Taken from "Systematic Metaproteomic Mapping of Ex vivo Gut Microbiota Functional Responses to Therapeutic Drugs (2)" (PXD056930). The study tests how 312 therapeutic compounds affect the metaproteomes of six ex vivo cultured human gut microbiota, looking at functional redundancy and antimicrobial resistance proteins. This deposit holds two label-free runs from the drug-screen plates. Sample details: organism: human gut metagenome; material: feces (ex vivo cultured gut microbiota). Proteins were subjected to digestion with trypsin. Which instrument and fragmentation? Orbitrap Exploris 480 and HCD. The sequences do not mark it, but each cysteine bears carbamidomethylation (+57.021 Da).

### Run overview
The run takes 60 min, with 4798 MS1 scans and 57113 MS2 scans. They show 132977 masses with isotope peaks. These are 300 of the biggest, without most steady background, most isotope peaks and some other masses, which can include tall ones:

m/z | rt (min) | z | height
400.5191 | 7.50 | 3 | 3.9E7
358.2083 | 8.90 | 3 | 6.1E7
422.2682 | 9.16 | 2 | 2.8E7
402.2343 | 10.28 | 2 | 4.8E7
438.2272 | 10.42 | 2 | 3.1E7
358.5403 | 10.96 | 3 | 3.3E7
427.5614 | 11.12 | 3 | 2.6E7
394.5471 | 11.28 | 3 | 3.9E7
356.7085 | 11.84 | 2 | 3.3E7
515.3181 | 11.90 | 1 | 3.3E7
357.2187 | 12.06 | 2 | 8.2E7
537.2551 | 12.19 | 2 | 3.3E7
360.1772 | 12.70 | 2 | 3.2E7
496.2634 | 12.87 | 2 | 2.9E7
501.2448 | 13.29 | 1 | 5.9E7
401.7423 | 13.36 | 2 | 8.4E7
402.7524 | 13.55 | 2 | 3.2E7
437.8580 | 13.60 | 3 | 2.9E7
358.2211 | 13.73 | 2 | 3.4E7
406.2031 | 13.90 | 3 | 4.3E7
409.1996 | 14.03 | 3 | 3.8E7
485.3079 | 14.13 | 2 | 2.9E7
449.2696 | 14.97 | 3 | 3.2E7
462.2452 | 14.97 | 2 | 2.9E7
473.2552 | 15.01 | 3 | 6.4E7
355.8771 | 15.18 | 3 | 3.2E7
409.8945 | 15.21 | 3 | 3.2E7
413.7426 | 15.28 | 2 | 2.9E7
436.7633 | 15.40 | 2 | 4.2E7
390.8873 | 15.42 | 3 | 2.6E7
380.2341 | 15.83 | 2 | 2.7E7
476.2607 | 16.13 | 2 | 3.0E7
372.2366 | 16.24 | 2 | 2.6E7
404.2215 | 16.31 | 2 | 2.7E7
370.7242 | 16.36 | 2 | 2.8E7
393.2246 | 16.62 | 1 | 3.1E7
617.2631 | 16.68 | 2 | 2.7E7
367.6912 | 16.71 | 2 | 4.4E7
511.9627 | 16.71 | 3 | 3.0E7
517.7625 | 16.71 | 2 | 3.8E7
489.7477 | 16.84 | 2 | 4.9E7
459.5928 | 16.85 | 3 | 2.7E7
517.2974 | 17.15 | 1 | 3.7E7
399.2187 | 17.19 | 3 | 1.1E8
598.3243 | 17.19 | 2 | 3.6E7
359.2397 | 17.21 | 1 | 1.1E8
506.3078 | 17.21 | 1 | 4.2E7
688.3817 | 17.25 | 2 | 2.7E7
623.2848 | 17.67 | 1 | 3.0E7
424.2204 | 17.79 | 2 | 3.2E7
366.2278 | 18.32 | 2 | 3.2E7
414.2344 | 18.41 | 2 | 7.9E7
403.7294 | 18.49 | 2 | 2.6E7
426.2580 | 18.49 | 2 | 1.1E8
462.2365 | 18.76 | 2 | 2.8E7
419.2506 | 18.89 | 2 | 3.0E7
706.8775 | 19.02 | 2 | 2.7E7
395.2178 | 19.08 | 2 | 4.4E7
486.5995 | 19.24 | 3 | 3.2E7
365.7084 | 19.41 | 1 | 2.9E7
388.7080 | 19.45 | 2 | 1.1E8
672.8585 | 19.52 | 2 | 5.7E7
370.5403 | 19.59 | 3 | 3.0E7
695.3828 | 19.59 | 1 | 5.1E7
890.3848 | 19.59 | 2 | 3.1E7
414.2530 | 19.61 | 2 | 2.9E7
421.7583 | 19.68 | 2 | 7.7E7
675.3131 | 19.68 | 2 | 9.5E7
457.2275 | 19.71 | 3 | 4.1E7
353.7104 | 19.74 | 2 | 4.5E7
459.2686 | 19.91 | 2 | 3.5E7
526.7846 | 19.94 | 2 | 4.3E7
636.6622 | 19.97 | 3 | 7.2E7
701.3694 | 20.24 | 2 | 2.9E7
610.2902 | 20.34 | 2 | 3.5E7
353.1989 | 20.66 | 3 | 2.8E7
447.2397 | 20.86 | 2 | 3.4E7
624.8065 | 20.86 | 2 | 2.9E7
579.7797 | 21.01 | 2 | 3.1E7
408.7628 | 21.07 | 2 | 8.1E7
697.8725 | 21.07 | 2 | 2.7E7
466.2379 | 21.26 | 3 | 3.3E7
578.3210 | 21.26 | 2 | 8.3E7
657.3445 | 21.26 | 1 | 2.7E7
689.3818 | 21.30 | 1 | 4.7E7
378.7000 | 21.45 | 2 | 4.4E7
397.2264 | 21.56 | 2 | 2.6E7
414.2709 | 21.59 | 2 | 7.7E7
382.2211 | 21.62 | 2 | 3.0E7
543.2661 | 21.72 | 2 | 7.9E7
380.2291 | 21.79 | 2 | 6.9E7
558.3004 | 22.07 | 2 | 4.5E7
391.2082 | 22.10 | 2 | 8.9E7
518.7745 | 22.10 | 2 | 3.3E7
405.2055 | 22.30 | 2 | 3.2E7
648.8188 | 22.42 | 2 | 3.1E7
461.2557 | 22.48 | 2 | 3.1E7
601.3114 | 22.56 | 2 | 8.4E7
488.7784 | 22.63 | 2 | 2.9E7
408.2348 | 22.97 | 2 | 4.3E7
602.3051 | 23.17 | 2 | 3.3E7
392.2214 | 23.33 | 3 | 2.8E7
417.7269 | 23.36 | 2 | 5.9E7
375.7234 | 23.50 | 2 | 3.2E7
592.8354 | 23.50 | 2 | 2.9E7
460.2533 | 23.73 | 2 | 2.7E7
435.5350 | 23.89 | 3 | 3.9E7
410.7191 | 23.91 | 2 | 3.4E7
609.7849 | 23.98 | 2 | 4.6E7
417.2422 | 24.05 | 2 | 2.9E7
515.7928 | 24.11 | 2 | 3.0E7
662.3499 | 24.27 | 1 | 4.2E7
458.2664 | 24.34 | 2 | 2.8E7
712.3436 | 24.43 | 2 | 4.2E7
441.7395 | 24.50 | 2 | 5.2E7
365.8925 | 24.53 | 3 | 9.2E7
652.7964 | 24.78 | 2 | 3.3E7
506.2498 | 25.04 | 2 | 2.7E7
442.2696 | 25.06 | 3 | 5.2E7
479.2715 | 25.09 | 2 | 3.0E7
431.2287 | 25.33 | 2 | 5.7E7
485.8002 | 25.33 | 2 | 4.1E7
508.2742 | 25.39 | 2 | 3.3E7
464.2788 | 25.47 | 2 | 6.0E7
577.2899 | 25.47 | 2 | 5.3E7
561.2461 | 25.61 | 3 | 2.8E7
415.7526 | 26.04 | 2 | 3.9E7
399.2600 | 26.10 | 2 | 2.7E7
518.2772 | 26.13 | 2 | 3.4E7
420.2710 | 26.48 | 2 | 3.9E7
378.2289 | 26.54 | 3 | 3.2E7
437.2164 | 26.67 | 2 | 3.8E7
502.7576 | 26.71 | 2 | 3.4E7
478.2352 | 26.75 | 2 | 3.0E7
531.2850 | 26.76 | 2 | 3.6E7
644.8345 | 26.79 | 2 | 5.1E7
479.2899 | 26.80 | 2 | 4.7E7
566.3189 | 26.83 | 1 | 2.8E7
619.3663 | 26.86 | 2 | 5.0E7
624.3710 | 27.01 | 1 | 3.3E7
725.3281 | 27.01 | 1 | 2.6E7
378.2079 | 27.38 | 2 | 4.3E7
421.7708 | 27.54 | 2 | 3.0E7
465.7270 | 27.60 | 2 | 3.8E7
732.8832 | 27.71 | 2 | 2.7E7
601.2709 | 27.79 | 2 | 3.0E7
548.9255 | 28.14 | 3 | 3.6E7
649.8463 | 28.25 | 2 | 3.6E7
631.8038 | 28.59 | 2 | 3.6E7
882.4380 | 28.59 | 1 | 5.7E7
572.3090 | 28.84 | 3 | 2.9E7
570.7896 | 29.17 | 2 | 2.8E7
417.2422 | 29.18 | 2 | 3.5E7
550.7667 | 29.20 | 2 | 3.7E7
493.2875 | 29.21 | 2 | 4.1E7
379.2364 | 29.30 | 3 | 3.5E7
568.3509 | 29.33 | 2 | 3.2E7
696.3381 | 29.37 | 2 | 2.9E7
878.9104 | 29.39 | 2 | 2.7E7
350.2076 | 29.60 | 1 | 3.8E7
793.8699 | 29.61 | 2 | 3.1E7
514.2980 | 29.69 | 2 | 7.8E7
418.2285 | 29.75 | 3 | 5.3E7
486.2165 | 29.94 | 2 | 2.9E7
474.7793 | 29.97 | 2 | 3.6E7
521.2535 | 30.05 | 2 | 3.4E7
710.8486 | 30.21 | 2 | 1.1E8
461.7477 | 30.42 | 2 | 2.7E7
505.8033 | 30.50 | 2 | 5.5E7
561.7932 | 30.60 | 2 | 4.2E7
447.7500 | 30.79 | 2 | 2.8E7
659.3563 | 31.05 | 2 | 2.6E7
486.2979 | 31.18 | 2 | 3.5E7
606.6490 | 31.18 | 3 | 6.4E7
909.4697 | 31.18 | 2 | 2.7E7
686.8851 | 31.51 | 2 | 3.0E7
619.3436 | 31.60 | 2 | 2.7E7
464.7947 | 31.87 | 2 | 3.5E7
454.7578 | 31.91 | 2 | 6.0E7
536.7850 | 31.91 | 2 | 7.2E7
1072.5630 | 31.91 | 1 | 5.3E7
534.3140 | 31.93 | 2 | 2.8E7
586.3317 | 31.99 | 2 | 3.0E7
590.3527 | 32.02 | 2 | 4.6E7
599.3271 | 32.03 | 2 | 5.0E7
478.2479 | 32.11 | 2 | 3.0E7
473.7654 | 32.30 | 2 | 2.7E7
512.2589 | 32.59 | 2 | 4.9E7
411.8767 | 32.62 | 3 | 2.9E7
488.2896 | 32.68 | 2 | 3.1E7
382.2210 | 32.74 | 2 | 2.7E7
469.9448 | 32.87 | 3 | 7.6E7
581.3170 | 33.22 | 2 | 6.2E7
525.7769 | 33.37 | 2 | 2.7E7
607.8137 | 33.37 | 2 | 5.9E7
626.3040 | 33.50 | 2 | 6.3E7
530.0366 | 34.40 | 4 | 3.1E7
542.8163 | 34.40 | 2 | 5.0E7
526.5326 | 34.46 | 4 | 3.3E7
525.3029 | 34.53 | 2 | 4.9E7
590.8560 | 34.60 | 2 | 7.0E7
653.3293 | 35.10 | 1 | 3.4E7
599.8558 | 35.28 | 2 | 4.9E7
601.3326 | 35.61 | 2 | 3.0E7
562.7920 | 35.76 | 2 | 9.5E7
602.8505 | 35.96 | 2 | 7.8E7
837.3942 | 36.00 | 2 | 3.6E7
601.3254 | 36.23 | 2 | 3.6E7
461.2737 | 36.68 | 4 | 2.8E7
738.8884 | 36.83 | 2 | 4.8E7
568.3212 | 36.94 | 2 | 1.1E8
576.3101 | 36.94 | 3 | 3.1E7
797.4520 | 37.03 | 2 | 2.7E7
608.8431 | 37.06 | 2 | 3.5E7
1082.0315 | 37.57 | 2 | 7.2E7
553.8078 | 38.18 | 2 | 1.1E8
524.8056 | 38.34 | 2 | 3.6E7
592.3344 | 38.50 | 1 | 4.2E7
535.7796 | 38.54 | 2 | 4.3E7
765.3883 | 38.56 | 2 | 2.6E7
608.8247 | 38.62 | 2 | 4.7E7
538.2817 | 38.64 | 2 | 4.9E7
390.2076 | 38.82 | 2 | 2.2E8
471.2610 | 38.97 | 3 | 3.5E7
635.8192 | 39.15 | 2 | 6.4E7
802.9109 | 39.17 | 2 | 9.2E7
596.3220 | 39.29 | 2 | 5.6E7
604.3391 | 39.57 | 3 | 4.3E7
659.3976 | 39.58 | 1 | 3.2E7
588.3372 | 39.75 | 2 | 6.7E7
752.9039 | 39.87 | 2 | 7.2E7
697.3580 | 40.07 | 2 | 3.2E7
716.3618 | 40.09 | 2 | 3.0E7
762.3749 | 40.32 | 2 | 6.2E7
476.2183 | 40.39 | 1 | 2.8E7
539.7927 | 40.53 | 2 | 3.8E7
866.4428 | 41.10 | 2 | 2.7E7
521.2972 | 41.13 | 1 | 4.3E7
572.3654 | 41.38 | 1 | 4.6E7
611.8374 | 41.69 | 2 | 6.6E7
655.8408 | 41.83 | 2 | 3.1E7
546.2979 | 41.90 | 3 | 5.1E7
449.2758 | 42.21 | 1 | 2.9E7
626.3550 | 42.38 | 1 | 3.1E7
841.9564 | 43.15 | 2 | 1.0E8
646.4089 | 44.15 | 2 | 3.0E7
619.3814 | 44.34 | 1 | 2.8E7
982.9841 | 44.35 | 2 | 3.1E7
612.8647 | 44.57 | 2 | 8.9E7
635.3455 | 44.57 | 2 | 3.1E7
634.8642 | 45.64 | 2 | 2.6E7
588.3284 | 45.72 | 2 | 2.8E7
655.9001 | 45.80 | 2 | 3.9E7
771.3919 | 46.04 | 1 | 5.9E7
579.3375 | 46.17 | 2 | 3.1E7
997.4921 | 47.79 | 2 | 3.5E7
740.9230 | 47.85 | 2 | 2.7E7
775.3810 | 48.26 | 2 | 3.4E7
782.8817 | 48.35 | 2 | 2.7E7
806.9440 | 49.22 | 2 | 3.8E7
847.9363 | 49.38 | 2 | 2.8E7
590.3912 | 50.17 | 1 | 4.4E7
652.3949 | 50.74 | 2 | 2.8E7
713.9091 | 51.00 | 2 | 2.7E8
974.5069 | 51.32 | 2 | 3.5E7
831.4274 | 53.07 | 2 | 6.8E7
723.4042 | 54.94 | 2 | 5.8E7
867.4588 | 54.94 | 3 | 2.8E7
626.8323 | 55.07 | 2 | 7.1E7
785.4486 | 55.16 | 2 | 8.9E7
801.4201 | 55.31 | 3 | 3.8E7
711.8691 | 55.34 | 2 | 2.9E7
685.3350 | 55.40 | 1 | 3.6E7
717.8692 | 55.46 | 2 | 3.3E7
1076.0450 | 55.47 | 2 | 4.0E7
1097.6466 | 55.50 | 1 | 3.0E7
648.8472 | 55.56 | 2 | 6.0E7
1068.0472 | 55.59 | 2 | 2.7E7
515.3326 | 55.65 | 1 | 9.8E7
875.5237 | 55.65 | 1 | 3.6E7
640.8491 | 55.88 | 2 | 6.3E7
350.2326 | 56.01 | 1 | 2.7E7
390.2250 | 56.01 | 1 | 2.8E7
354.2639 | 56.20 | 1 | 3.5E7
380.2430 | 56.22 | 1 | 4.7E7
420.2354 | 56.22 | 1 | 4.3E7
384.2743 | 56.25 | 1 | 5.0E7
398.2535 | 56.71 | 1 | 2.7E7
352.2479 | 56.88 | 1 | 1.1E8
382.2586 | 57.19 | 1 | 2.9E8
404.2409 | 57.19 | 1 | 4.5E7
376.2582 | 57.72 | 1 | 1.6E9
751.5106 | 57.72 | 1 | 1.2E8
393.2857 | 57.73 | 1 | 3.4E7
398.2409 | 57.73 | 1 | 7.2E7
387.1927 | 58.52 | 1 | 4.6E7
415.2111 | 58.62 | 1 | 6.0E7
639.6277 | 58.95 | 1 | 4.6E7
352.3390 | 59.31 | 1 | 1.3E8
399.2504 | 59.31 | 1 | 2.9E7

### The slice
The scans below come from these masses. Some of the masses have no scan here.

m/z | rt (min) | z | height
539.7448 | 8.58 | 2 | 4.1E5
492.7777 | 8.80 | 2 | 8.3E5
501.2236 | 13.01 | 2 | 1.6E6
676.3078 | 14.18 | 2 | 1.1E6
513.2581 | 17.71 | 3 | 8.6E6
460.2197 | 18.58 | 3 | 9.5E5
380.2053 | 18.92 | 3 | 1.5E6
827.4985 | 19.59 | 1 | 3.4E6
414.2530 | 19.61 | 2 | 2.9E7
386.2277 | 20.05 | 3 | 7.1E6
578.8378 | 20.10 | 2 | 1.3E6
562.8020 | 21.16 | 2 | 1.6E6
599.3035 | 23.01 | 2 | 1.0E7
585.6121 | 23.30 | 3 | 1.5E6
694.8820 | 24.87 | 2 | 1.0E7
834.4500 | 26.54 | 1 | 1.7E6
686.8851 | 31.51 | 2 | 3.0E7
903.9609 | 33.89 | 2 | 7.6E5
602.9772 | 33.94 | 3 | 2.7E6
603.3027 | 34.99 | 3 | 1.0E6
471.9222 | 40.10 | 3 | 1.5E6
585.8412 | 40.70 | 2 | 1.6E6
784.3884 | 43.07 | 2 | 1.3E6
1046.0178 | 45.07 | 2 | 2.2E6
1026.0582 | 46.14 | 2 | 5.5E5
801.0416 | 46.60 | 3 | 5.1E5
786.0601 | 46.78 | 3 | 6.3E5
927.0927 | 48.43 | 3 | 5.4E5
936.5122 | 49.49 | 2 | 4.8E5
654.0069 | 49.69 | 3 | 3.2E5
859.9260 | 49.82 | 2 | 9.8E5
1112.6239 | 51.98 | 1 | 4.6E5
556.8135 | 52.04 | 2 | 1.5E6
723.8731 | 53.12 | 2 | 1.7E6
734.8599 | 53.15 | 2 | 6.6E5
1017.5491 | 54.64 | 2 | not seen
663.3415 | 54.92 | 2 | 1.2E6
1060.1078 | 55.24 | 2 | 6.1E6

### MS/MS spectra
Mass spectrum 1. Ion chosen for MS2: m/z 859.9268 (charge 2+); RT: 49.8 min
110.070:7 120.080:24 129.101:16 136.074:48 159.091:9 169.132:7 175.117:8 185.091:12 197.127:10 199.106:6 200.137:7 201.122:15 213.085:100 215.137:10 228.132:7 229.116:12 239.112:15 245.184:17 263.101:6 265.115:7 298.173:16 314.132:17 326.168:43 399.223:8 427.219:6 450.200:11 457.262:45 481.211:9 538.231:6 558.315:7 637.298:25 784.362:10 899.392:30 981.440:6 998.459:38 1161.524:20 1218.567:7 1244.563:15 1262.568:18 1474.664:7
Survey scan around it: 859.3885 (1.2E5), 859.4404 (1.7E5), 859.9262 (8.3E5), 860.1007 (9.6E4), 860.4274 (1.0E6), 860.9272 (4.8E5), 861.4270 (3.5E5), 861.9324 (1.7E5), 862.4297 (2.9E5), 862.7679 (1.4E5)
Annotated peaks: y2 +IL (245.184); y4 +PD (457.262); b2 +TH (239.112); b4 +NQ (481.211); b5 +G (538.231); b6 +V (637.298); b7 +F (784.362); b8 +D (899.392); b8++ (450.200); b9 +V (998.459); b10 +Y (1161.524); b11 +T (1262.568); b9-NH3 (981.440); b11-H2O (1244.563); int PD-CO (185.091); int TP (199.106); int DI-CO (201.122); int PD (213.085); int DI (229.116); int FD (263.101); int YT (265.115); int TPD (314.132); int PDI (326.168); int TPDI (427.219); Imm-H (110.070); Imm-F (120.080); Imm-Y (136.074)
First choice: THNQGVFDVYTPDIL (prob. 0.99)

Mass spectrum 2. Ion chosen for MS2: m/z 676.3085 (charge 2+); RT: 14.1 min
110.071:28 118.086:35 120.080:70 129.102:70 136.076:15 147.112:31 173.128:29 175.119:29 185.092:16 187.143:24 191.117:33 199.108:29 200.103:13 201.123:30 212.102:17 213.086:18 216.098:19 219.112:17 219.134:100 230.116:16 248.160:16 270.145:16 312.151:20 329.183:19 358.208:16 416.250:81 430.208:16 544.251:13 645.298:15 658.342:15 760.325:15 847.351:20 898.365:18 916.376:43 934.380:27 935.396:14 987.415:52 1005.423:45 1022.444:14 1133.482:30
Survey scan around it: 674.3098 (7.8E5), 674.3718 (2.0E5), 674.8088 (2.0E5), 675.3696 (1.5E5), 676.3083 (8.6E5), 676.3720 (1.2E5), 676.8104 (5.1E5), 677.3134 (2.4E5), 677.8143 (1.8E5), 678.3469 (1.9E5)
Annotated peaks: y1 +V (118.086); y2 +T (219.134); b2 +FA (219.112); b5 +STH (544.251); b6 +T (645.298); b7 +D (760.325); b8 +S (847.351); b9 +S (934.380); b10 +A (1005.423); b11 +Q (1133.482); y2-H2O (201.123); y3-H2O (329.183); b9-H2O (916.376); b10-H2O (987.415); a2 (191.117); int AQ (200.103); Imm-H (110.071); Imm-F (120.080)
First choice: FASTHTDSSAQTV (prob. 0.99)

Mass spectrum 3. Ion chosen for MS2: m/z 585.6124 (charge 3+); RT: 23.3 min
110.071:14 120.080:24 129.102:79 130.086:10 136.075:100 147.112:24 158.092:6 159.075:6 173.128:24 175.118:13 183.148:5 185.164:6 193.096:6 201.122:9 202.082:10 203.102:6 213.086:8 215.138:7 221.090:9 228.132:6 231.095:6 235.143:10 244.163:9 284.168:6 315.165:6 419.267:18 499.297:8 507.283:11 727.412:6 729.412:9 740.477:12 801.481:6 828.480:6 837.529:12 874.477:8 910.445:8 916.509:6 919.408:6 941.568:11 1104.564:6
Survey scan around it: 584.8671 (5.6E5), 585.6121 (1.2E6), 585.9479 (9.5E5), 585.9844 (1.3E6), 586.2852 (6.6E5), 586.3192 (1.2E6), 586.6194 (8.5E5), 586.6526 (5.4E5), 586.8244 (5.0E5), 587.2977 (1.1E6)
Annotated peaks: y1 +K (147.112); y2 +H (284.168); y6 (727.412); y7 +F (874.477); y9 +TE (1104.564); b2 +YG (221.090); y1-H2O (129.102); y1-NH3 (130.086); a2 (193.096); Imm-H (110.071); Imm-F (120.080); Imm-Y (136.075)
First choice: YGTEEATEFSEKVHK (prob. 0.90)

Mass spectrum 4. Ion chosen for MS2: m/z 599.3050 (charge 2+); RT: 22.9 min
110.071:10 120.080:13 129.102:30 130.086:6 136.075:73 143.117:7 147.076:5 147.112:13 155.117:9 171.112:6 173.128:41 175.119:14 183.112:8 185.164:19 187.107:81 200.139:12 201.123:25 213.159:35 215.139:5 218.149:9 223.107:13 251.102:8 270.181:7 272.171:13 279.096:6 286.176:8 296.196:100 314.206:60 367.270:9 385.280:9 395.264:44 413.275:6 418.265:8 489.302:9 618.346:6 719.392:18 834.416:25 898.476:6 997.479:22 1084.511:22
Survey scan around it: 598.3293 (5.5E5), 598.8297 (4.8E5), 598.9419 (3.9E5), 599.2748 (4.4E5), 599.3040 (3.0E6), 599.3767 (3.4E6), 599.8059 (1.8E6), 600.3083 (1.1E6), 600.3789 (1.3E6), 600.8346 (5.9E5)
Annotated peaks: y1 +K (147.112); y2 +A (218.149); y4 +SI (418.265); y5 +A (489.302); y6 +E (618.346); y7 +T (719.392); y8 +D (834.416); y9 +Y (997.479); y10 +S (1084.511); b2 +LS (201.123); y1-H2O (129.102); y1-NH3 (130.086); y2-H2O (200.139); y3-NH3 (314.206); b2-H2O (183.112); a2 (173.128); int SY-CO (223.107); int SY (251.102); int YD (279.096); Imm-Y (136.075)
First choice: LSYDTEASIAK (prob. 0.99)

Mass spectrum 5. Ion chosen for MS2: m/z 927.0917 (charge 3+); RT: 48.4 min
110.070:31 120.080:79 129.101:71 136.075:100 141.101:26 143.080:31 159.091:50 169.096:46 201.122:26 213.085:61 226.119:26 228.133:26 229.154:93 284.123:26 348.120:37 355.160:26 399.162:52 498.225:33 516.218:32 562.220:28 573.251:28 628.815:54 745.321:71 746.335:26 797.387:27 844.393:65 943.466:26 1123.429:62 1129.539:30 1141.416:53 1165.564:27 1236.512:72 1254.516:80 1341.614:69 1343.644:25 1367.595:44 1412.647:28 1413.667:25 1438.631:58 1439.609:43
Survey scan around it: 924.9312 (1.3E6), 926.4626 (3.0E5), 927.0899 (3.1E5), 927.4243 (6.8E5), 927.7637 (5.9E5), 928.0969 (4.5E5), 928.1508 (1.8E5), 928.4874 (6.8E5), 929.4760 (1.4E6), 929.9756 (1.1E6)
Annotated peaks: y4 (516.218); y5 +G (573.251); y7 +TA (745.321); y8 +V (844.393); y9 +V (943.466); y10 +W (1129.539); y12 +PD (1341.614); y13 +A (1412.647); b11 (1141.416); b12 +L (1254.516); b13 +I (1367.595); b14 +A (1438.631); y2-H2O (201.122); b11-H2O (1123.429); b11-H2O++ (562.220); b12-H2O (1236.512); int AP-CO (141.101); int AP (169.096); int PD (213.085); int APD (284.123); int PDW (399.162); Imm-H (110.070); Imm-F (120.080); Imm-Y (136.075); Imm-W (159.091)
First choice: SGSFYHTCGGSLIAPDWVVTAGHCIS (prob. 0.90)

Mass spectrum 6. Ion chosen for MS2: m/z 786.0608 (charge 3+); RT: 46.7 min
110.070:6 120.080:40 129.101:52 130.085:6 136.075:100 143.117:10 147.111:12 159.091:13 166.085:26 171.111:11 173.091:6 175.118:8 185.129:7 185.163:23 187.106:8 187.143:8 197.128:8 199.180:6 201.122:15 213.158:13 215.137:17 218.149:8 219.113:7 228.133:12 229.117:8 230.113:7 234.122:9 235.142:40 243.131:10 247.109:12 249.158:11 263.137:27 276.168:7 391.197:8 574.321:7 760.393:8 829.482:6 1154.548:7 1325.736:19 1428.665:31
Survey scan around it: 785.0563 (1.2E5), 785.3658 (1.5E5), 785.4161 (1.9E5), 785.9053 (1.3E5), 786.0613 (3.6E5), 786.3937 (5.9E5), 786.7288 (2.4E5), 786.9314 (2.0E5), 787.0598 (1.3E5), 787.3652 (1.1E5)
Annotated peaks: y1 +K (147.111); y2 +A (218.149); y5 +QDL (574.321); y6 +W (760.393); y12 (1428.665); b2 +VY (263.137); y1-H2O (129.101); y1-NH3 (130.085); y2-NH3 (201.122); a2 (235.142); int LA (185.129); int LN (228.133); int DL (229.117); int FK (276.168); int YLN (391.197); Imm-F (120.080); Imm-Y (136.075); Imm-W (159.091)
First choice: VYYLNFKPEQDQAWQDLAK (prob. 0.90)

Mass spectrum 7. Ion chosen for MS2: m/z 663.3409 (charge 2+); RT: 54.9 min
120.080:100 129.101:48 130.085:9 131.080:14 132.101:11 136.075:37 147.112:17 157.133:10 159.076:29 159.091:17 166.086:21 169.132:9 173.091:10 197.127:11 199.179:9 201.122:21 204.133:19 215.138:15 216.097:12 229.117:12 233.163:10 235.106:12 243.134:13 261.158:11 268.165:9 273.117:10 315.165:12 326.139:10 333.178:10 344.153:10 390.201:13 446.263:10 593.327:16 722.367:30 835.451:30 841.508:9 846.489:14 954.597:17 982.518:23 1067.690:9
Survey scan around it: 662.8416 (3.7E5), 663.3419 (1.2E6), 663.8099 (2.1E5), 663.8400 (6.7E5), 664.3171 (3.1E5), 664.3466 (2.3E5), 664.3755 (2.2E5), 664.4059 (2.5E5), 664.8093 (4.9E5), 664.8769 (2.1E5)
Annotated peaks: y1 +K (147.112); y2 +G (204.133); y3 +E (333.178); y4 +L (446.263); y5 +F (593.327); y6 +E (722.367); y7 +L (835.451); y8 +F (982.518); b2 +TG (159.076); b3 +G (216.097); b4 +G (273.117); b5 +A (344.153); y1-H2O (129.101); y1-NH3 (130.085); y3-H2O (315.165); a2 (131.080); int LE-CO (215.138); int FL-CO (233.163); int LE (243.134); int FL (261.158); int FLE (390.201); Imm-F (120.080)
First choice: TGGGAFLEFLEGK (prob. 0.99)

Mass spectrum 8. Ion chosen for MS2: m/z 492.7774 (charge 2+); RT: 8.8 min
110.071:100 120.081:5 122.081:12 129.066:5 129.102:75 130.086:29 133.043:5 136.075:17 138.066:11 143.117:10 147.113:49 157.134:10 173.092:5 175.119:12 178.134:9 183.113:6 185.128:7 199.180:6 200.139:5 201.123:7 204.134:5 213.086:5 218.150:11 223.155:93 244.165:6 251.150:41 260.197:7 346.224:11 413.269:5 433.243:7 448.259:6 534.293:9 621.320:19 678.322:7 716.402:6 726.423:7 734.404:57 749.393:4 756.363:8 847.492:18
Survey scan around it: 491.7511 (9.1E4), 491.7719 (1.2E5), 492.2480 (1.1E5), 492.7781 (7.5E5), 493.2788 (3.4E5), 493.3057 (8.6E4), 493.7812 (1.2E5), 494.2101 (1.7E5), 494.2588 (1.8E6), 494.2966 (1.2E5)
Annotated peaks: y1 +K (147.113); y2 +A (218.150); y5 +GGT (433.243); y6 +T (534.293); y7 +S (621.320); y8 +L (734.404); y9 +I (847.492); b2 +HI (251.150); y1-H2O (129.102); y1-NH3 (130.086); y2-H2O (200.139); y2-NH3 (201.123); y8-H2O (716.402); b3-H2O (346.224); b8-H2O (749.393); a2 (223.155); int TA (173.092); Imm-H (110.071)
First choice: HILSTGGTAK (prob. 0.99)

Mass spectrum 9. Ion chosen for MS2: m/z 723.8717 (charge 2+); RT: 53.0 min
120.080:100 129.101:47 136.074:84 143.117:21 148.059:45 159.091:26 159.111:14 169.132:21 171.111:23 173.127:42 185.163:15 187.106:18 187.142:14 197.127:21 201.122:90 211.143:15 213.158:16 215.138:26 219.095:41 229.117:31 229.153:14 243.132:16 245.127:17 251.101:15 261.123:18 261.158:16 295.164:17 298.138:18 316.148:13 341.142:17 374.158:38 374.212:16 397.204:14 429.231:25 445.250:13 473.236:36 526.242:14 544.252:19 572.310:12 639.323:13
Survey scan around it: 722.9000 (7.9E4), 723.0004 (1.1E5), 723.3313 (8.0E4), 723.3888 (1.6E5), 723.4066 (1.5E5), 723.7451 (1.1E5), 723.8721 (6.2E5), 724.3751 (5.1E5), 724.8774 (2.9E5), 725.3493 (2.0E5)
Annotated peaks: y1 +E (148.059); y2 +A (219.095); b2 +EV (229.117); b3 +S (316.148); b5 +VE (544.252); b3-H2O (298.138); b4-H2O (397.204); b5-H2O (526.242); b6-H2O (639.323); a2 (201.122); int SVEI (429.231); int PFEV (473.236); Imm-F (120.080)
First choice: EVSVEIPFEVVAE (prob. 0.90)

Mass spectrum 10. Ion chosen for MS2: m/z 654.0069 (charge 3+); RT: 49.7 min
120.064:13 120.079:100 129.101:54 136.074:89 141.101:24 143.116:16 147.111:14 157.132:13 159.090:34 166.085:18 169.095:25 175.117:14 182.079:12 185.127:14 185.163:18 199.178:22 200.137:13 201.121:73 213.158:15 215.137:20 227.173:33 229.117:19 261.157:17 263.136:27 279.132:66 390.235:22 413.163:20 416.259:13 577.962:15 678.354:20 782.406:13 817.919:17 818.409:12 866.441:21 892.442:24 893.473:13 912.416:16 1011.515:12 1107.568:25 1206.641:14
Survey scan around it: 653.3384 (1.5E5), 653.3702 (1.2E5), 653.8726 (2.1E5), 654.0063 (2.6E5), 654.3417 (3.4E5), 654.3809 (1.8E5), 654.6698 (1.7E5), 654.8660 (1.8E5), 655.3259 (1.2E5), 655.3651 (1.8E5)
Annotated peaks: y1 +R (175.117); y4 +AAV (416.259); y6 +FD (678.354); y8 +DV (892.442); y10 +SK (1107.568); y11 +V (1206.641); y14++ +EDI (782.406); y15++ +A (817.919); y16++ +P (866.441); y16+++ (577.962); b2 +DI (229.117); a2 (201.121); int PAED (413.163); Imm-F (120.079)
First choice: DIPAEDIVSKDVFDAAVR (prob. 0.99)

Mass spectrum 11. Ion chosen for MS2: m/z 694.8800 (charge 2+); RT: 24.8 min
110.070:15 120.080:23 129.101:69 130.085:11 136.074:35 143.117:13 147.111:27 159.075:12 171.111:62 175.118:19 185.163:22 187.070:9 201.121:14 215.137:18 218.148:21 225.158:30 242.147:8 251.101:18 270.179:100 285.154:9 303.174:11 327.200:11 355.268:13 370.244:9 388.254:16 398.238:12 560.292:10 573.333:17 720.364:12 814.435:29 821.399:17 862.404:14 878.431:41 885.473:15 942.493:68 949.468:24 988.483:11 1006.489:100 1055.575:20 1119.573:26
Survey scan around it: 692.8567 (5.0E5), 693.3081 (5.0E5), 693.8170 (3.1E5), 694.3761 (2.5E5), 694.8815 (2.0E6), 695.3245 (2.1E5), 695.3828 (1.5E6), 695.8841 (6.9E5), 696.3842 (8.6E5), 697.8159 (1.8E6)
Annotated peaks: y1 +K (147.111); y2 +A (218.148); y4 +GI (388.254); y6 +GQ (573.333); y7 +M[Oxidation] (720.364); y9 +GT (878.431); y10 +A (949.468); y11 +G (1006.489); y12 +I (1119.573); y12++ (560.292); b2 +IG (171.111); b3 +V (270.179); y1-H2O (129.101); y1-NH3 (130.085); y2-NH3 (201.121); y4-H2O (370.244); y9-CH4SO (814.435); y10-CH4SO (885.473); y11-CH4SO (942.493); y11-H2O (988.483); y12-CH4SO (1055.575); a2 (143.117); int GT (159.075); int IGA (242.147); int GVIG (327.200)
First choice: IGVIGAGTM[Oxidation]GQGIAK (prob. 0.95) or VGIIGAGTM[Oxidation]GQGIAK (prob. 0.05)

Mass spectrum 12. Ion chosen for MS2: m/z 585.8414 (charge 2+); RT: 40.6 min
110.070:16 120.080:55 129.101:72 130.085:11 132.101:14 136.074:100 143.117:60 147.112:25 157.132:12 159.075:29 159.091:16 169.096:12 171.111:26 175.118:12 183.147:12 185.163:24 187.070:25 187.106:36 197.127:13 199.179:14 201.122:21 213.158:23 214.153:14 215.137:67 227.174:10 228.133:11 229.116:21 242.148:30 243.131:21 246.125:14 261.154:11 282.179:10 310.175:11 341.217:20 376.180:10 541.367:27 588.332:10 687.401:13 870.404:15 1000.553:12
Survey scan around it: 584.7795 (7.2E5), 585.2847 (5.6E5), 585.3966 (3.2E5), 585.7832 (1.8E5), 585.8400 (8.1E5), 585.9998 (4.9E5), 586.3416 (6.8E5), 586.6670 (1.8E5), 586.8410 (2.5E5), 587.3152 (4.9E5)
Annotated peaks: y1 +K (147.112); y5 (541.367); y10 (1000.553); b2 +GL (171.111); y1-H2O (129.101); y1-NH3 (130.085); a2 (143.117)
First choice: GLDGSSIPALLK (prob. 0.55)

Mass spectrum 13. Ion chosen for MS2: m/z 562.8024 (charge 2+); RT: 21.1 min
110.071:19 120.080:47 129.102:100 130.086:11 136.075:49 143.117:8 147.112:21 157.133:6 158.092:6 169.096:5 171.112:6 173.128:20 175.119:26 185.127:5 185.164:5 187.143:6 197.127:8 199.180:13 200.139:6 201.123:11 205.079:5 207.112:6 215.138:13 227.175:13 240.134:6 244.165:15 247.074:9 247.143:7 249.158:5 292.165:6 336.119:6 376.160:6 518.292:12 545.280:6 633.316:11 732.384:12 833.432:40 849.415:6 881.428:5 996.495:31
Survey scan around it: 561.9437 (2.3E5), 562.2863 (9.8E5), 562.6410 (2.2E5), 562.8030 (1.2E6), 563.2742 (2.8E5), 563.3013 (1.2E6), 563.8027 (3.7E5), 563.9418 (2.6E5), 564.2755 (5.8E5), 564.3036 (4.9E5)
Annotated peaks: y1 +R (175.119); y4 +LTE (518.292); y5 +D (633.316); y6 +V (732.384); y7 +T (833.432); y8 +Y (996.495); b2 +KY (292.165); y1-NH3 (158.092); Imm-Y (136.075)
First choice: KYTVDLTER (prob. 0.99)

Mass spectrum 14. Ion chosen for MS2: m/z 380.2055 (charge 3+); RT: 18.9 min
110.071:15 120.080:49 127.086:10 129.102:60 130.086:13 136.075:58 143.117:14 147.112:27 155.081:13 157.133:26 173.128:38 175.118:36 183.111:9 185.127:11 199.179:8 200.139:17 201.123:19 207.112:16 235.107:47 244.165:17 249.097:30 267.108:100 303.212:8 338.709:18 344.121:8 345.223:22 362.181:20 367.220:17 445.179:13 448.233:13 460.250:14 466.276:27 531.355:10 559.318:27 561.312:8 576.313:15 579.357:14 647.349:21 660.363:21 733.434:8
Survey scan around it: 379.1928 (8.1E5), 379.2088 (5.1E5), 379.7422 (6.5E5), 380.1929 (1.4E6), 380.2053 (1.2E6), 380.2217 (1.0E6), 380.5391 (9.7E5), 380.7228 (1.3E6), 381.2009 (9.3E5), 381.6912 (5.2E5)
Annotated peaks: y1 +R (175.118); y2 +K (303.212); y3 +Y (466.276); y4 +L (579.357); y5++ +P (338.709); y6 +G (733.434); y6++ (367.220); b4-H2O (445.179); Imm-Y (136.075)
First choice: QNYGPLYKR (prob. 0.99)

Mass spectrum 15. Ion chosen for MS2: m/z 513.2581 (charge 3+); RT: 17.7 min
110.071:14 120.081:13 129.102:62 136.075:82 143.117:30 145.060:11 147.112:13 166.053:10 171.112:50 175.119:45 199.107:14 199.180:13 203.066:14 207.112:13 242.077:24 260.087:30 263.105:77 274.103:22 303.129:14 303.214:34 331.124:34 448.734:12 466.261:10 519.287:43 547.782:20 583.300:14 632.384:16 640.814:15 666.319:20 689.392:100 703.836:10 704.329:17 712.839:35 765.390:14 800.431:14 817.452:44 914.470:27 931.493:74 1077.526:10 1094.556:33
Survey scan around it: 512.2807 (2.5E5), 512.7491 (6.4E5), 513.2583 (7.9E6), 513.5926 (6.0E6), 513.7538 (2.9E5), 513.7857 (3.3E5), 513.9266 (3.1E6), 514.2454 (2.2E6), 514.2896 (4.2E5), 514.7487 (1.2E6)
Annotated peaks: y1 +R (175.119); y2 +K (303.214); y4 +SE (519.287); y6 +GL (689.392); y7 +Q (817.452); y8 +N (931.493); y9 +Y (1094.556); y9++ (547.782); y10++ +A (583.300); y11++ +D (640.814); y13++ +GS (712.839); b2 +IG (171.112); y7-NH3 (800.431); y8-NH3 (914.470); y9-NH3 (1077.526); y13-H2O++ (703.836); y13-NH3++ (704.329); a2 (143.117); int GS (145.060); int SD (203.066); int GSD-H2O (242.077); int GSD (260.087); int SDA (274.103); int GSDA (331.124); Imm-Y (136.075)
First choice: IGSDAYNQGLSEKR (prob. 0.99)

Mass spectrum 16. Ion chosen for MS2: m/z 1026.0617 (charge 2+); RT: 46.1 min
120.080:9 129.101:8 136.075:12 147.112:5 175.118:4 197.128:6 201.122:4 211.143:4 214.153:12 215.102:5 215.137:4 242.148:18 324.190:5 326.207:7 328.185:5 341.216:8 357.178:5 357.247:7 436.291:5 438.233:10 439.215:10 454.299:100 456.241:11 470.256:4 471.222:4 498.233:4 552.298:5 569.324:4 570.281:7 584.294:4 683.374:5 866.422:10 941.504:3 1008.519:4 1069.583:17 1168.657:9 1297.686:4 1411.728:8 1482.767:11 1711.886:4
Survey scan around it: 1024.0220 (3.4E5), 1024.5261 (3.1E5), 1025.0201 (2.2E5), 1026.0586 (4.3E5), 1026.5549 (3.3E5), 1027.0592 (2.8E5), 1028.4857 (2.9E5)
Annotated peaks: y1 +K (147.112); y3 +PL (357.247); y4 +P (454.299); y11 (1069.583); y12 +V (1168.657); y13 +E (1297.686); y14 +N (1411.728); y15 +A (1482.767); b2 +QL (242.148); b3 +V (341.216); b4 +D (456.241); b5 +I (569.324); y1-H2O (129.101); y4-H2O (436.291); b3-NH3 (324.190); b4-H2O (438.233); b4-NH3 (439.215); b5-NH3 (552.298); b8-NH3 (866.422); a2 (214.153); int IP (211.143); int VD (215.102); int LVD (328.185)
First choice: QLVDIANEVGASESAIPPLK (prob. 0.45) or QLVDIANEVGASESALPPLK (prob. 0.45)

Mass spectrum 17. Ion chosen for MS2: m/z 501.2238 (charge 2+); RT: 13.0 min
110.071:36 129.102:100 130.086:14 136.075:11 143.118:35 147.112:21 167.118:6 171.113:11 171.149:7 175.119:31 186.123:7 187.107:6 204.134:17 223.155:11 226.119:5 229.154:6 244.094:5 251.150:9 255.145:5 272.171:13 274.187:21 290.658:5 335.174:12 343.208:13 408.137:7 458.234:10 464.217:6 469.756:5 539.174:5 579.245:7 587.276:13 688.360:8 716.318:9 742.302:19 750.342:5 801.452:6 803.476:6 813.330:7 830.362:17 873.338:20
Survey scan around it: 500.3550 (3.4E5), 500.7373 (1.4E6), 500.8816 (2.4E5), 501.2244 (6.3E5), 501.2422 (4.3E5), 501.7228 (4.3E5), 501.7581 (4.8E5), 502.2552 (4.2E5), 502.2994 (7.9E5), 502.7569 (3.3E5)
Annotated peaks: y1 +K (147.112); y2 +G (204.134); y3 +M (335.174); y4 +E (464.217); y5 +D (579.245); y6 +Y (742.302); y7 +M (873.338); y1-H2O (129.102); y1-NH3 (130.086); y2-H2O (186.123); y2-NH3 (187.107); int YDE (408.137); Imm-Y (136.075)
First choice: KMYDEMGK (prob. 0.99)

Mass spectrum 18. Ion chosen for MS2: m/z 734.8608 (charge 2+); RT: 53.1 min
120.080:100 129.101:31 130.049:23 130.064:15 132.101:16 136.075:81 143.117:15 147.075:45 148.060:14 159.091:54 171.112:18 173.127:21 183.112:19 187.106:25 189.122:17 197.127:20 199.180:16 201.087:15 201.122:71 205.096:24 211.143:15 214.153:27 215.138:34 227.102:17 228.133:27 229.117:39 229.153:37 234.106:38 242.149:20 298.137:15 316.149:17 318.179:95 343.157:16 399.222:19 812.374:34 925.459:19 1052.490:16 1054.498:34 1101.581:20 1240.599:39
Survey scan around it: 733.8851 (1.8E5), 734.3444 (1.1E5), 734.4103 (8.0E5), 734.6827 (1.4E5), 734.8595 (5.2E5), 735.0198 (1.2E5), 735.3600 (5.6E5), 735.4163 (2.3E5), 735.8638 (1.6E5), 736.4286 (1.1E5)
Compared with scan 9, the neutral mass is about 21.98 Da heavier. Recurring here: that scan's b2, b3 and y1.
Annotated peaks: y1 +E (148.060); y7 (812.374); y8 +I (925.459); y9 +E (1054.498); y11 +SV (1240.599); b2 +EV (229.117); b3 +S (316.149); b9 (1052.490); y1-H2O (130.049); y2-H2O (201.087); y4-H2O (399.222); b3-H2O (298.137); a2 (201.122); Imm-F (120.080)
First choice: EVSVEIPFEVVAE with a sodium ion in place of a proton (+21.982 Da) (unlocalised) (prob. 0.85) or VESVEIPFEVVAE, carrying a sodium ion in place of a proton (+21.982 Da) at an undetermined site (prob. 0.05)

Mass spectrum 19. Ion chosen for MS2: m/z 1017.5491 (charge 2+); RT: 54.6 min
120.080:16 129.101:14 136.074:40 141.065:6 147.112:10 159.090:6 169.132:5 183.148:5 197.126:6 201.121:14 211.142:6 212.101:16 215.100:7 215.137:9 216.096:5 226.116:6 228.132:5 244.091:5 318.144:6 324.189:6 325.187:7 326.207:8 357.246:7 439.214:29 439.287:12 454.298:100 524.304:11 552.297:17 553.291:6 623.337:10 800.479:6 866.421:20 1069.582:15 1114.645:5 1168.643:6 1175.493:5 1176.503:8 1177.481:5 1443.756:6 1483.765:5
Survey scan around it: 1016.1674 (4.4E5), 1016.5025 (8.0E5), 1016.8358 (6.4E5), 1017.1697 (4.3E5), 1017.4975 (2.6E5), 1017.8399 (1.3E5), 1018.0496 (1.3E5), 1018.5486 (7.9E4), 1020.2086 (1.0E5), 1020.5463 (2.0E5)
Annotated peaks: y1 +K (147.112); y3 +PL (357.246); y4 +P (454.298); y11 (1069.582); y12 +V (1168.643); b8 (866.421); y1-H2O (129.101); b3-NH3 (324.189); b4-NH3 (439.214); b5-NH3 (552.297); b6-NH3 (623.337); int IP-CO (183.148); int IP (211.142); int VD (215.100); int GAS (216.096); int VGA (228.132)
First choice: QLVDIAN[Ammonia-loss]EVGASESAIPPLK (prob. 0.25) or Q[Ammonia-loss]LVDIANEVGASESAIPPLK (prob. 0.05) or Q[Ammonia-loss]LVDIANEVGASESALPPLK (prob. 0.05)

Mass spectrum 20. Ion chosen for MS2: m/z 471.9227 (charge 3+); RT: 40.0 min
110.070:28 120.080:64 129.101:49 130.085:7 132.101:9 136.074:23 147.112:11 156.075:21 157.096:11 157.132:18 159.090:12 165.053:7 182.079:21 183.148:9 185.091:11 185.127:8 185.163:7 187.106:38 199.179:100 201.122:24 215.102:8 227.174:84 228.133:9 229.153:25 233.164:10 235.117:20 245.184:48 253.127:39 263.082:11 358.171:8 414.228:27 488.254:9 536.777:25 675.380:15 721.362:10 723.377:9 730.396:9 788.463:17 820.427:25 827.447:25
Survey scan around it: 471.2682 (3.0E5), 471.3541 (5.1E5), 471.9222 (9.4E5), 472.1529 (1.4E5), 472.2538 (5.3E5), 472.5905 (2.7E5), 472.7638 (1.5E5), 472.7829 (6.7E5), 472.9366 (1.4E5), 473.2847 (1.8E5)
Annotated peaks: y1 +H (156.075); y2 +P (253.127); y8++ (488.254); y9++ +P (536.777); b2 +LL (227.174); y2-H2O (235.117); a2 (199.179); int PPLHEF (721.362); int PLHEFV (723.377); Imm-H (110.070); Imm-F (120.080)
First choice: LLDPPLHEFVPH (prob. 0.80)

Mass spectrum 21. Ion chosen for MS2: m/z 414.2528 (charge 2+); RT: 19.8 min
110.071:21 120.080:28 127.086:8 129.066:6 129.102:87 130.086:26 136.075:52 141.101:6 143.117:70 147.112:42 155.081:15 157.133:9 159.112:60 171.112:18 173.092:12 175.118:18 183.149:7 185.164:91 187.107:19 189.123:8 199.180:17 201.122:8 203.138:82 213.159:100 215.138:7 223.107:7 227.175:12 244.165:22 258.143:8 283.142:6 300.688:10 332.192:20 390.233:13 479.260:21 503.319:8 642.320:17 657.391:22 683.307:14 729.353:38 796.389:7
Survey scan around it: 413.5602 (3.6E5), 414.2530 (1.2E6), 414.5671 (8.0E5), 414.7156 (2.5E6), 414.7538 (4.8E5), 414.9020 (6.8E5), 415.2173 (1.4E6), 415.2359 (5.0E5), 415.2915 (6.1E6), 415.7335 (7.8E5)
Annotated peaks: y1 +K (147.112); y4 +AAT (390.233); y5 +I (503.319); y6++ +P (300.688); y7 +G (657.391); b2 +GL (171.112); y1-H2O (129.102); y1-NH3 (130.086); y4-NH3++ (187.107); a2 (143.117)
First choice: GLGPIAATK (prob. 0.99)

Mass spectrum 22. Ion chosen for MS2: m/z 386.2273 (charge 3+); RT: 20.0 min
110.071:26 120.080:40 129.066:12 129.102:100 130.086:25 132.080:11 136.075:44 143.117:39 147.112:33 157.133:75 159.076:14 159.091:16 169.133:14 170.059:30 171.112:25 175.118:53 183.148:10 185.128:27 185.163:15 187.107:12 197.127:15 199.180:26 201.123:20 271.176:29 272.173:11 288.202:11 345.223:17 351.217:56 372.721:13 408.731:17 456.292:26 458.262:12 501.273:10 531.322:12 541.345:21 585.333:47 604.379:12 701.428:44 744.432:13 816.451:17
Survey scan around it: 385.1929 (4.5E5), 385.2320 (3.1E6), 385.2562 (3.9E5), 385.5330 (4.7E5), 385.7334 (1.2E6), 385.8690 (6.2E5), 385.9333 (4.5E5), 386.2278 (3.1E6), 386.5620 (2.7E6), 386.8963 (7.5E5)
Annotated peaks: y1 +R (175.118); y5 (604.379); y6 +P (701.428); y6++ (351.217); y7 +D (816.451); y7++ (408.731); y8++ +V (458.262); b2 +AG (129.066)
First choice: AGIVDPTKVTR (prob. 0.99)

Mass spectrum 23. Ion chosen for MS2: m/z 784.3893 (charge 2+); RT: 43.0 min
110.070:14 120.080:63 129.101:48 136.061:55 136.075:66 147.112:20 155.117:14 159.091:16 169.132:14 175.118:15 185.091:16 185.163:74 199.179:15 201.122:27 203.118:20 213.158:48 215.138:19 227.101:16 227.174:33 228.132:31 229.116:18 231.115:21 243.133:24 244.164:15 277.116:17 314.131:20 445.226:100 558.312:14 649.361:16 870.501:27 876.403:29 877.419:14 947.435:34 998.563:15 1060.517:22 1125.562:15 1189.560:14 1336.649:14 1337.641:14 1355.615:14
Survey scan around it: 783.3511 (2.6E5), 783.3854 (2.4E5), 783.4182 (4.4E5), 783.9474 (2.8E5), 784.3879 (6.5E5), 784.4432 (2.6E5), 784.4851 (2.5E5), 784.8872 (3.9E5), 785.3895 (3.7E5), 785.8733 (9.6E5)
Annotated peaks: y1 +K (147.112); y12 (1355.615); b2 +VI (213.158); y1-H2O (129.101); y10-NH3 (1060.517); a2 (185.163); Imm-Y (136.075)
First choice: VIYDAINDVTDAMK (prob. 0.60)

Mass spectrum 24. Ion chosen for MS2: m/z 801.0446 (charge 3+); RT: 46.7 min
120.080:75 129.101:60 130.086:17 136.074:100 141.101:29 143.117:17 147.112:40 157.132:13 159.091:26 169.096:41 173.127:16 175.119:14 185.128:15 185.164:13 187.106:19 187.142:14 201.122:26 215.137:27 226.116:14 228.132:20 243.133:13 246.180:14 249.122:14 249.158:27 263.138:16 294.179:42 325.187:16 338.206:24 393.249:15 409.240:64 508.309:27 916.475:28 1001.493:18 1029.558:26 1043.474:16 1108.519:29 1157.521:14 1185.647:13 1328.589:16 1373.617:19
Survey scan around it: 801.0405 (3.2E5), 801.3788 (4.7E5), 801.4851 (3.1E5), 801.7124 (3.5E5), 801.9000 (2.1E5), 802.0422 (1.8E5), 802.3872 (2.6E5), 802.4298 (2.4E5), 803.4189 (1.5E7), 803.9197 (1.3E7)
Annotated peaks: no ion series assigned
First choice: unidentified

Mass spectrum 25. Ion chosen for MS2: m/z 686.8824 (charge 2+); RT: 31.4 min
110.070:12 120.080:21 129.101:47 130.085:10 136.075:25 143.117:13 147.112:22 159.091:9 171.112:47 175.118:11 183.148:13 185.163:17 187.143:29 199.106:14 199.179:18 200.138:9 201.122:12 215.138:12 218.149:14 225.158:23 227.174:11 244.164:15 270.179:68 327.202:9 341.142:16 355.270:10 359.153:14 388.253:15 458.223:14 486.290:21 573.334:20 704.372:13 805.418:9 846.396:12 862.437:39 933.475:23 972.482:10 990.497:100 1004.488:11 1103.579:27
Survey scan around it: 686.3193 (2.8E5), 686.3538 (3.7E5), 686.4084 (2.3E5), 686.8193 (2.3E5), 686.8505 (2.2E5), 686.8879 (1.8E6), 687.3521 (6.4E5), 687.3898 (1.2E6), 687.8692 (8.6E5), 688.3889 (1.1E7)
Compared with scan 11, this peptide measures about 16.00 Da lighter. Shared peaks include scan 11's b2, b3, y1, y2, y4 and y6. Moved by the same mass: that scan's y7 to 704.372, y9 to 862.437, y10 to 933.475, y11 to 990.497, y12 to 1103.579.
Annotated peaks: y1 +K (147.112); y2 +A (218.149); y4 +GI (388.253); y6 +GQ (573.334); y7 +M (704.372); y8 +T (805.418); y9 +G (862.437); y10 +A (933.475); y11 +G (990.497); y12 +I (1103.579); b2 +IG (171.112); b3 +V (270.179); y1-H2O (129.101); y1-NH3 (130.085); y2-H2O (200.138); y2-NH3 (201.122); y11-H2O (972.482); a2 (143.117); int GVIG (327.202)
First choice: IGVIGAGTMGQGIAK (prob. 0.85) or VGIIGAGTMGQGIAK (prob. 0.15)

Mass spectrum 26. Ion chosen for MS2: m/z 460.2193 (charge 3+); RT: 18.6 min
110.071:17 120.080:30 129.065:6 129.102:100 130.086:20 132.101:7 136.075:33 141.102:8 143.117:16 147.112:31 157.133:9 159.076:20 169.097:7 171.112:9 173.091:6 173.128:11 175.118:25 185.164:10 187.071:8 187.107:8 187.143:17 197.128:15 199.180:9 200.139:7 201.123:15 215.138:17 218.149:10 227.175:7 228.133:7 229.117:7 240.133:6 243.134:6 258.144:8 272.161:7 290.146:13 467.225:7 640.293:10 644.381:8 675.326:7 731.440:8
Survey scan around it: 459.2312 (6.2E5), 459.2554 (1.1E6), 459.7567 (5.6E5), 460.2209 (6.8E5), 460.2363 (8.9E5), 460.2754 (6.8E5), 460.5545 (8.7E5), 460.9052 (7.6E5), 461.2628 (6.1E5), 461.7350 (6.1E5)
Annotated peaks: y1 +R (175.118); y2 +D (290.146); y10++ (640.293); Imm-F (120.080)
First choice: VCRPVTNFDDR (prob. 0.55) or VSANSFNNSPADR (prob. 0.15)

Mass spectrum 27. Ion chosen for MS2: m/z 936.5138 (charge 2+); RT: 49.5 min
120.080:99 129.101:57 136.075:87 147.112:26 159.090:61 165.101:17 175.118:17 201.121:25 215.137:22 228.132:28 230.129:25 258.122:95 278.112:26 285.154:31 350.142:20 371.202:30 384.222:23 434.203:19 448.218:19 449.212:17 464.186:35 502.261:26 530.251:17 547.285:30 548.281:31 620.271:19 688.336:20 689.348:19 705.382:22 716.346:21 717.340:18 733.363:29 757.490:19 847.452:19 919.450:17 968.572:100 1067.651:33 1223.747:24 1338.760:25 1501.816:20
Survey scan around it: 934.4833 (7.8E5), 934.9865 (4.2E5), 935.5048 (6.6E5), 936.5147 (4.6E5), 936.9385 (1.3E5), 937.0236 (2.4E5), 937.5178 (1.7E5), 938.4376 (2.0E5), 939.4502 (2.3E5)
Annotated peaks: y1 +K (147.112); y7 (757.490); y9 +PN (968.572); y10 +V (1067.651); y12 +GV (1223.747); y13 +D (1338.760); y14 +Y (1501.816); b2 +WA (258.122); b3 +I (371.202); y1-H2O (129.101); a2 (230.129); int TV (201.121); int TI (215.137); Imm-Y (136.075); Imm-W (159.090)
First choice: WAIYDGVVPNPTITVVK (prob. 0.99)

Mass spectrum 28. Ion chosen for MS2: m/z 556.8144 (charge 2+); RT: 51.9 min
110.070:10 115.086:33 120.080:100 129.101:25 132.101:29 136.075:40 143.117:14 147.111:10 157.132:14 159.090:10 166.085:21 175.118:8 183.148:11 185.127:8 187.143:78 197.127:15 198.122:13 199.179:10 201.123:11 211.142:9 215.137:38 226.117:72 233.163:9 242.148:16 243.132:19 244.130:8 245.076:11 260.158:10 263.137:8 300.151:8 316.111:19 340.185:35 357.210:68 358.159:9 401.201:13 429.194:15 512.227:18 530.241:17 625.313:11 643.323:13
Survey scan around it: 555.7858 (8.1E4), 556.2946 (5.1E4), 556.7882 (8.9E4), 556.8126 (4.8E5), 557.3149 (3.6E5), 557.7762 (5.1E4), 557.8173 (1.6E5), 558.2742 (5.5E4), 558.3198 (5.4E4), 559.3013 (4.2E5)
Annotated peaks: y1 +L (132.101); y2 +Q (260.158); y3 +P (357.210); b2 +TL (215.137); b4 +AD (401.201); b5 +E (530.241); b6 +I (643.323); y2-H2O (242.148); y2-NH3 (243.132); y3-NH3 (340.185); b2-H2O (197.127); b5-H2O (512.227); b6-H2O (625.313); a2 (187.143); int LA-CO (157.132); int LP-CO (183.148); int LA (185.127); int PQ-CO (198.122); int LP (211.142); int PQ (226.117); int DE (245.076); int LAD (300.151); int ADE (316.111); int DEI (358.159); int LADE (429.194)
First choice: TLADEILPQL (prob. 0.99)

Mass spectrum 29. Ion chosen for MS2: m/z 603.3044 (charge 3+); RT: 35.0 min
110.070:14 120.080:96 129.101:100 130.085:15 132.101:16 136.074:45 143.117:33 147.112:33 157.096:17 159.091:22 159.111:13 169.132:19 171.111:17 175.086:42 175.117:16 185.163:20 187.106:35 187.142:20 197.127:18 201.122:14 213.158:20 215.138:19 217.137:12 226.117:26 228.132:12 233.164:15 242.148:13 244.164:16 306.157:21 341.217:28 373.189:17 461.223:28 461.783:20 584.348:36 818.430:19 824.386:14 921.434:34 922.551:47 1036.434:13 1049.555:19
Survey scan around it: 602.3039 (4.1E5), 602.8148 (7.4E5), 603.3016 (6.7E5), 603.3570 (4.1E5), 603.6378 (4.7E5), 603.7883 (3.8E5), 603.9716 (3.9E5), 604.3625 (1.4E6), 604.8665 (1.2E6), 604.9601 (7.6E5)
Annotated peaks: y1 +K (147.112); y8 (818.430); y1-H2O (129.101); y1-NH3 (130.085); a2 (306.157); Imm-F (120.080); Imm-W (159.091)
First choice: FWGLGGDGTVGANKN[Deamidated]SVK (prob. 0.30) or FWGLGGDGTVGAN[Deamidated]KNSVK (prob. 0.25)

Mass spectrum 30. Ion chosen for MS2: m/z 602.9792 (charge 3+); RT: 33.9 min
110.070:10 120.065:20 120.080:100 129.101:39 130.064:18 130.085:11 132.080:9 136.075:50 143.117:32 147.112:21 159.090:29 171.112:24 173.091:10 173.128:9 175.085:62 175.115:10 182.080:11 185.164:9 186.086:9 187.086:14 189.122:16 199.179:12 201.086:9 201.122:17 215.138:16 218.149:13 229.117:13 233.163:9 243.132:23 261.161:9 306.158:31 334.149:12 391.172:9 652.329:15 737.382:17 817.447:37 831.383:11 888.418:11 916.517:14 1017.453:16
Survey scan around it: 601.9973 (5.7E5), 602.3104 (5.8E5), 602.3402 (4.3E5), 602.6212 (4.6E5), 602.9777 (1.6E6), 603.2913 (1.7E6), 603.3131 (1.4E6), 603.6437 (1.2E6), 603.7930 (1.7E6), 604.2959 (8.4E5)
Annotated peaks: y1 +K (147.112); y8 (817.447); y9 +V (916.517); y14++ (652.329); y16++ +GL (737.382); b2 +FW (334.149); b3 +G (391.172); y1-H2O (129.101); y1-NH3 (130.085); a2 (306.158); Imm-F (120.080); Imm-W (159.090)
First choice: FWGLGGDGTVGANKNSVK (prob. 0.90)

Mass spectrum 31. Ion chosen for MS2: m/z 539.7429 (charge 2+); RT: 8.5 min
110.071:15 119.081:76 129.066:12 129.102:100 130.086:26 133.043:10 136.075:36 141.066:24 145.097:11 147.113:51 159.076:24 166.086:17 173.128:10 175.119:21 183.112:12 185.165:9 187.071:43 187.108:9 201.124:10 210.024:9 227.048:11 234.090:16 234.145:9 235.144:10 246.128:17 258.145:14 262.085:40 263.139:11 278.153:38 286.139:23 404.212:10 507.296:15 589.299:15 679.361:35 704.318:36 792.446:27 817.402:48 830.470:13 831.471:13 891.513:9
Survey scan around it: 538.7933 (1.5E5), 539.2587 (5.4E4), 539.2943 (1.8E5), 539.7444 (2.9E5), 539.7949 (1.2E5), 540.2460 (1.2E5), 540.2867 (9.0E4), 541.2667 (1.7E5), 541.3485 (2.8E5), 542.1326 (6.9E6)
Annotated peaks: y1 +K (147.113); y3 +QE (404.212); y5 +NA (589.299); y6 +D (704.318); y7 +L (817.402); b2 +TC (262.085); y1-H2O (129.102); y1-NH3 (130.086); y2-H2O (258.145); a2 (234.090); Imm-C(cam) (133.043)
First choice: TCLDNAQEK (prob. 0.55) or TCINDAQEK (prob. 0.40)

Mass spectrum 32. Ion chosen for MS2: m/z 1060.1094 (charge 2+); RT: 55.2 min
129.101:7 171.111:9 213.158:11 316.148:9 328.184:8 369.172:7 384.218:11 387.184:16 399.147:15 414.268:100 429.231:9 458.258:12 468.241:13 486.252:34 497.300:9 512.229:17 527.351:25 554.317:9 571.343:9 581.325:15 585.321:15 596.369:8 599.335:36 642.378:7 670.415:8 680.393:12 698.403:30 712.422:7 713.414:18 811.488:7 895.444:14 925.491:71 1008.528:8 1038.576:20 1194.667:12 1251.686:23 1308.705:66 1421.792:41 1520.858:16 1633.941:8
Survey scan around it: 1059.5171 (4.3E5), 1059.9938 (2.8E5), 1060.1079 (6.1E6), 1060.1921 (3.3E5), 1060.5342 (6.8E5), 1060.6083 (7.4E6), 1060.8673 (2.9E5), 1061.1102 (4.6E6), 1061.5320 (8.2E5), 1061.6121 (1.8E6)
Annotated peaks: y4 (414.268); y5 +I (527.351); y6 +D (642.378); y7 +A (713.414); y9 +PD (925.491); y10 +I (1038.576); y12 +GV (1194.667); y13 +G (1251.686); y14 +G (1308.705); y15 +I (1421.792); y16 +V (1520.858); y17 +L (1633.941); b2 +GL (171.111); b4 +TD (387.184); b5 +V (486.252); b6 +L (599.335); b7 +V (698.403); b8 +I (811.488); y1-H2O (129.101); b4-H2O (369.172); b5-H2O (468.241); b6-H2O (581.325); b7-H2O (680.393); a5 (458.258); a6 (571.343); int VL (213.158); int TDV (316.148); int DVL (328.184); int PDAD (399.147); int LTDV (429.231); int PDADI (512.229)
First choice: GLTDVLVIGGGVIPDADIPGLK (prob. 0.99)

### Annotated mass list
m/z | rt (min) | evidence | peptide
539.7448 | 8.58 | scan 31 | TCLDNAQEK (uncertain)
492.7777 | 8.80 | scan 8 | HILSTGGTAK
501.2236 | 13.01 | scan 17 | KMYDEMGK
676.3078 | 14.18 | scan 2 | FASTHTDSSAQTV
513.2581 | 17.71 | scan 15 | IGSDAYNQGLSEKR
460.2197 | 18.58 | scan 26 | VCRPVTNFDDR (uncertain)
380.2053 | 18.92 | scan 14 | QNYGPLYKR
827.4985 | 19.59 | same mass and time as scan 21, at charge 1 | GLGPIAATK
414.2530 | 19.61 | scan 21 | GLGPIAATK
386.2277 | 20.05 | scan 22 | AGIVDPTKVTR
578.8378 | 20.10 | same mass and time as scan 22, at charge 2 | AGIVDPTKVTR
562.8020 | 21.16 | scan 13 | KYTVDLTER
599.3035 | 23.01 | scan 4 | LSYDTEASIAK
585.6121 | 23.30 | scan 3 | YGTEEATEFSEKVHK
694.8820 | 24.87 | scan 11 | IGVIGAGTM[Oxidation]GQGIAK
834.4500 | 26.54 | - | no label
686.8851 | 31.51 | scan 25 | IGVIGAGTMGQGIAK
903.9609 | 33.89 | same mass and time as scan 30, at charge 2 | FWGLGGDGTVGANKNSVK
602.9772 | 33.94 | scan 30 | FWGLGGDGTVGANKNSVK
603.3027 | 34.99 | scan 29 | FWGLGGDGTVGANKN[Deamidated]SVK (only a guess)
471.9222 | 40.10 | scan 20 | LLDPPLHEFVPH (uncertain)
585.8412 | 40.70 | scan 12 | GLDGSSIPALLK (uncertain)
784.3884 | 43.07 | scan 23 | VIYDAINDVTDAMK (uncertain)
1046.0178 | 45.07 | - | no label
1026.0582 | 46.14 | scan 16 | QLVDIANEVGASESAIPPLK (I or L uncertain)
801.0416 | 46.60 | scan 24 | no label
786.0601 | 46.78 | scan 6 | VYYLNFKPEQDQAWQDLAK
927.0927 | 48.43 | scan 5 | SGSFYHTCGGSLIAPDWVVTAGHCIS
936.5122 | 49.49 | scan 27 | WAIYDGVVPNPTITVVK
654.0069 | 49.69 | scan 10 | DIPAEDIVSKDVFDAAVR
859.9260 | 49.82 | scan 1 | THNQGVFDVYTPDIL
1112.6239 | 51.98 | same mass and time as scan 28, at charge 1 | TLADEILPQL
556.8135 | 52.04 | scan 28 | TLADEILPQL
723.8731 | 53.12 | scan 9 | EVSVEIPFEVVAE
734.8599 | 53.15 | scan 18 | EVSVEIPFEVVAE with a sodium ion in place of a proton (+21.982 Da); the site is not settled
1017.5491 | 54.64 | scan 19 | QLVDIAN[Ammonia-loss]EVGASESAIPPLK (only a guess)
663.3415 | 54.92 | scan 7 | TGGGAFLEFLEGK
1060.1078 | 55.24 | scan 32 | GLTDVLVIGGGVIPDADIPGLK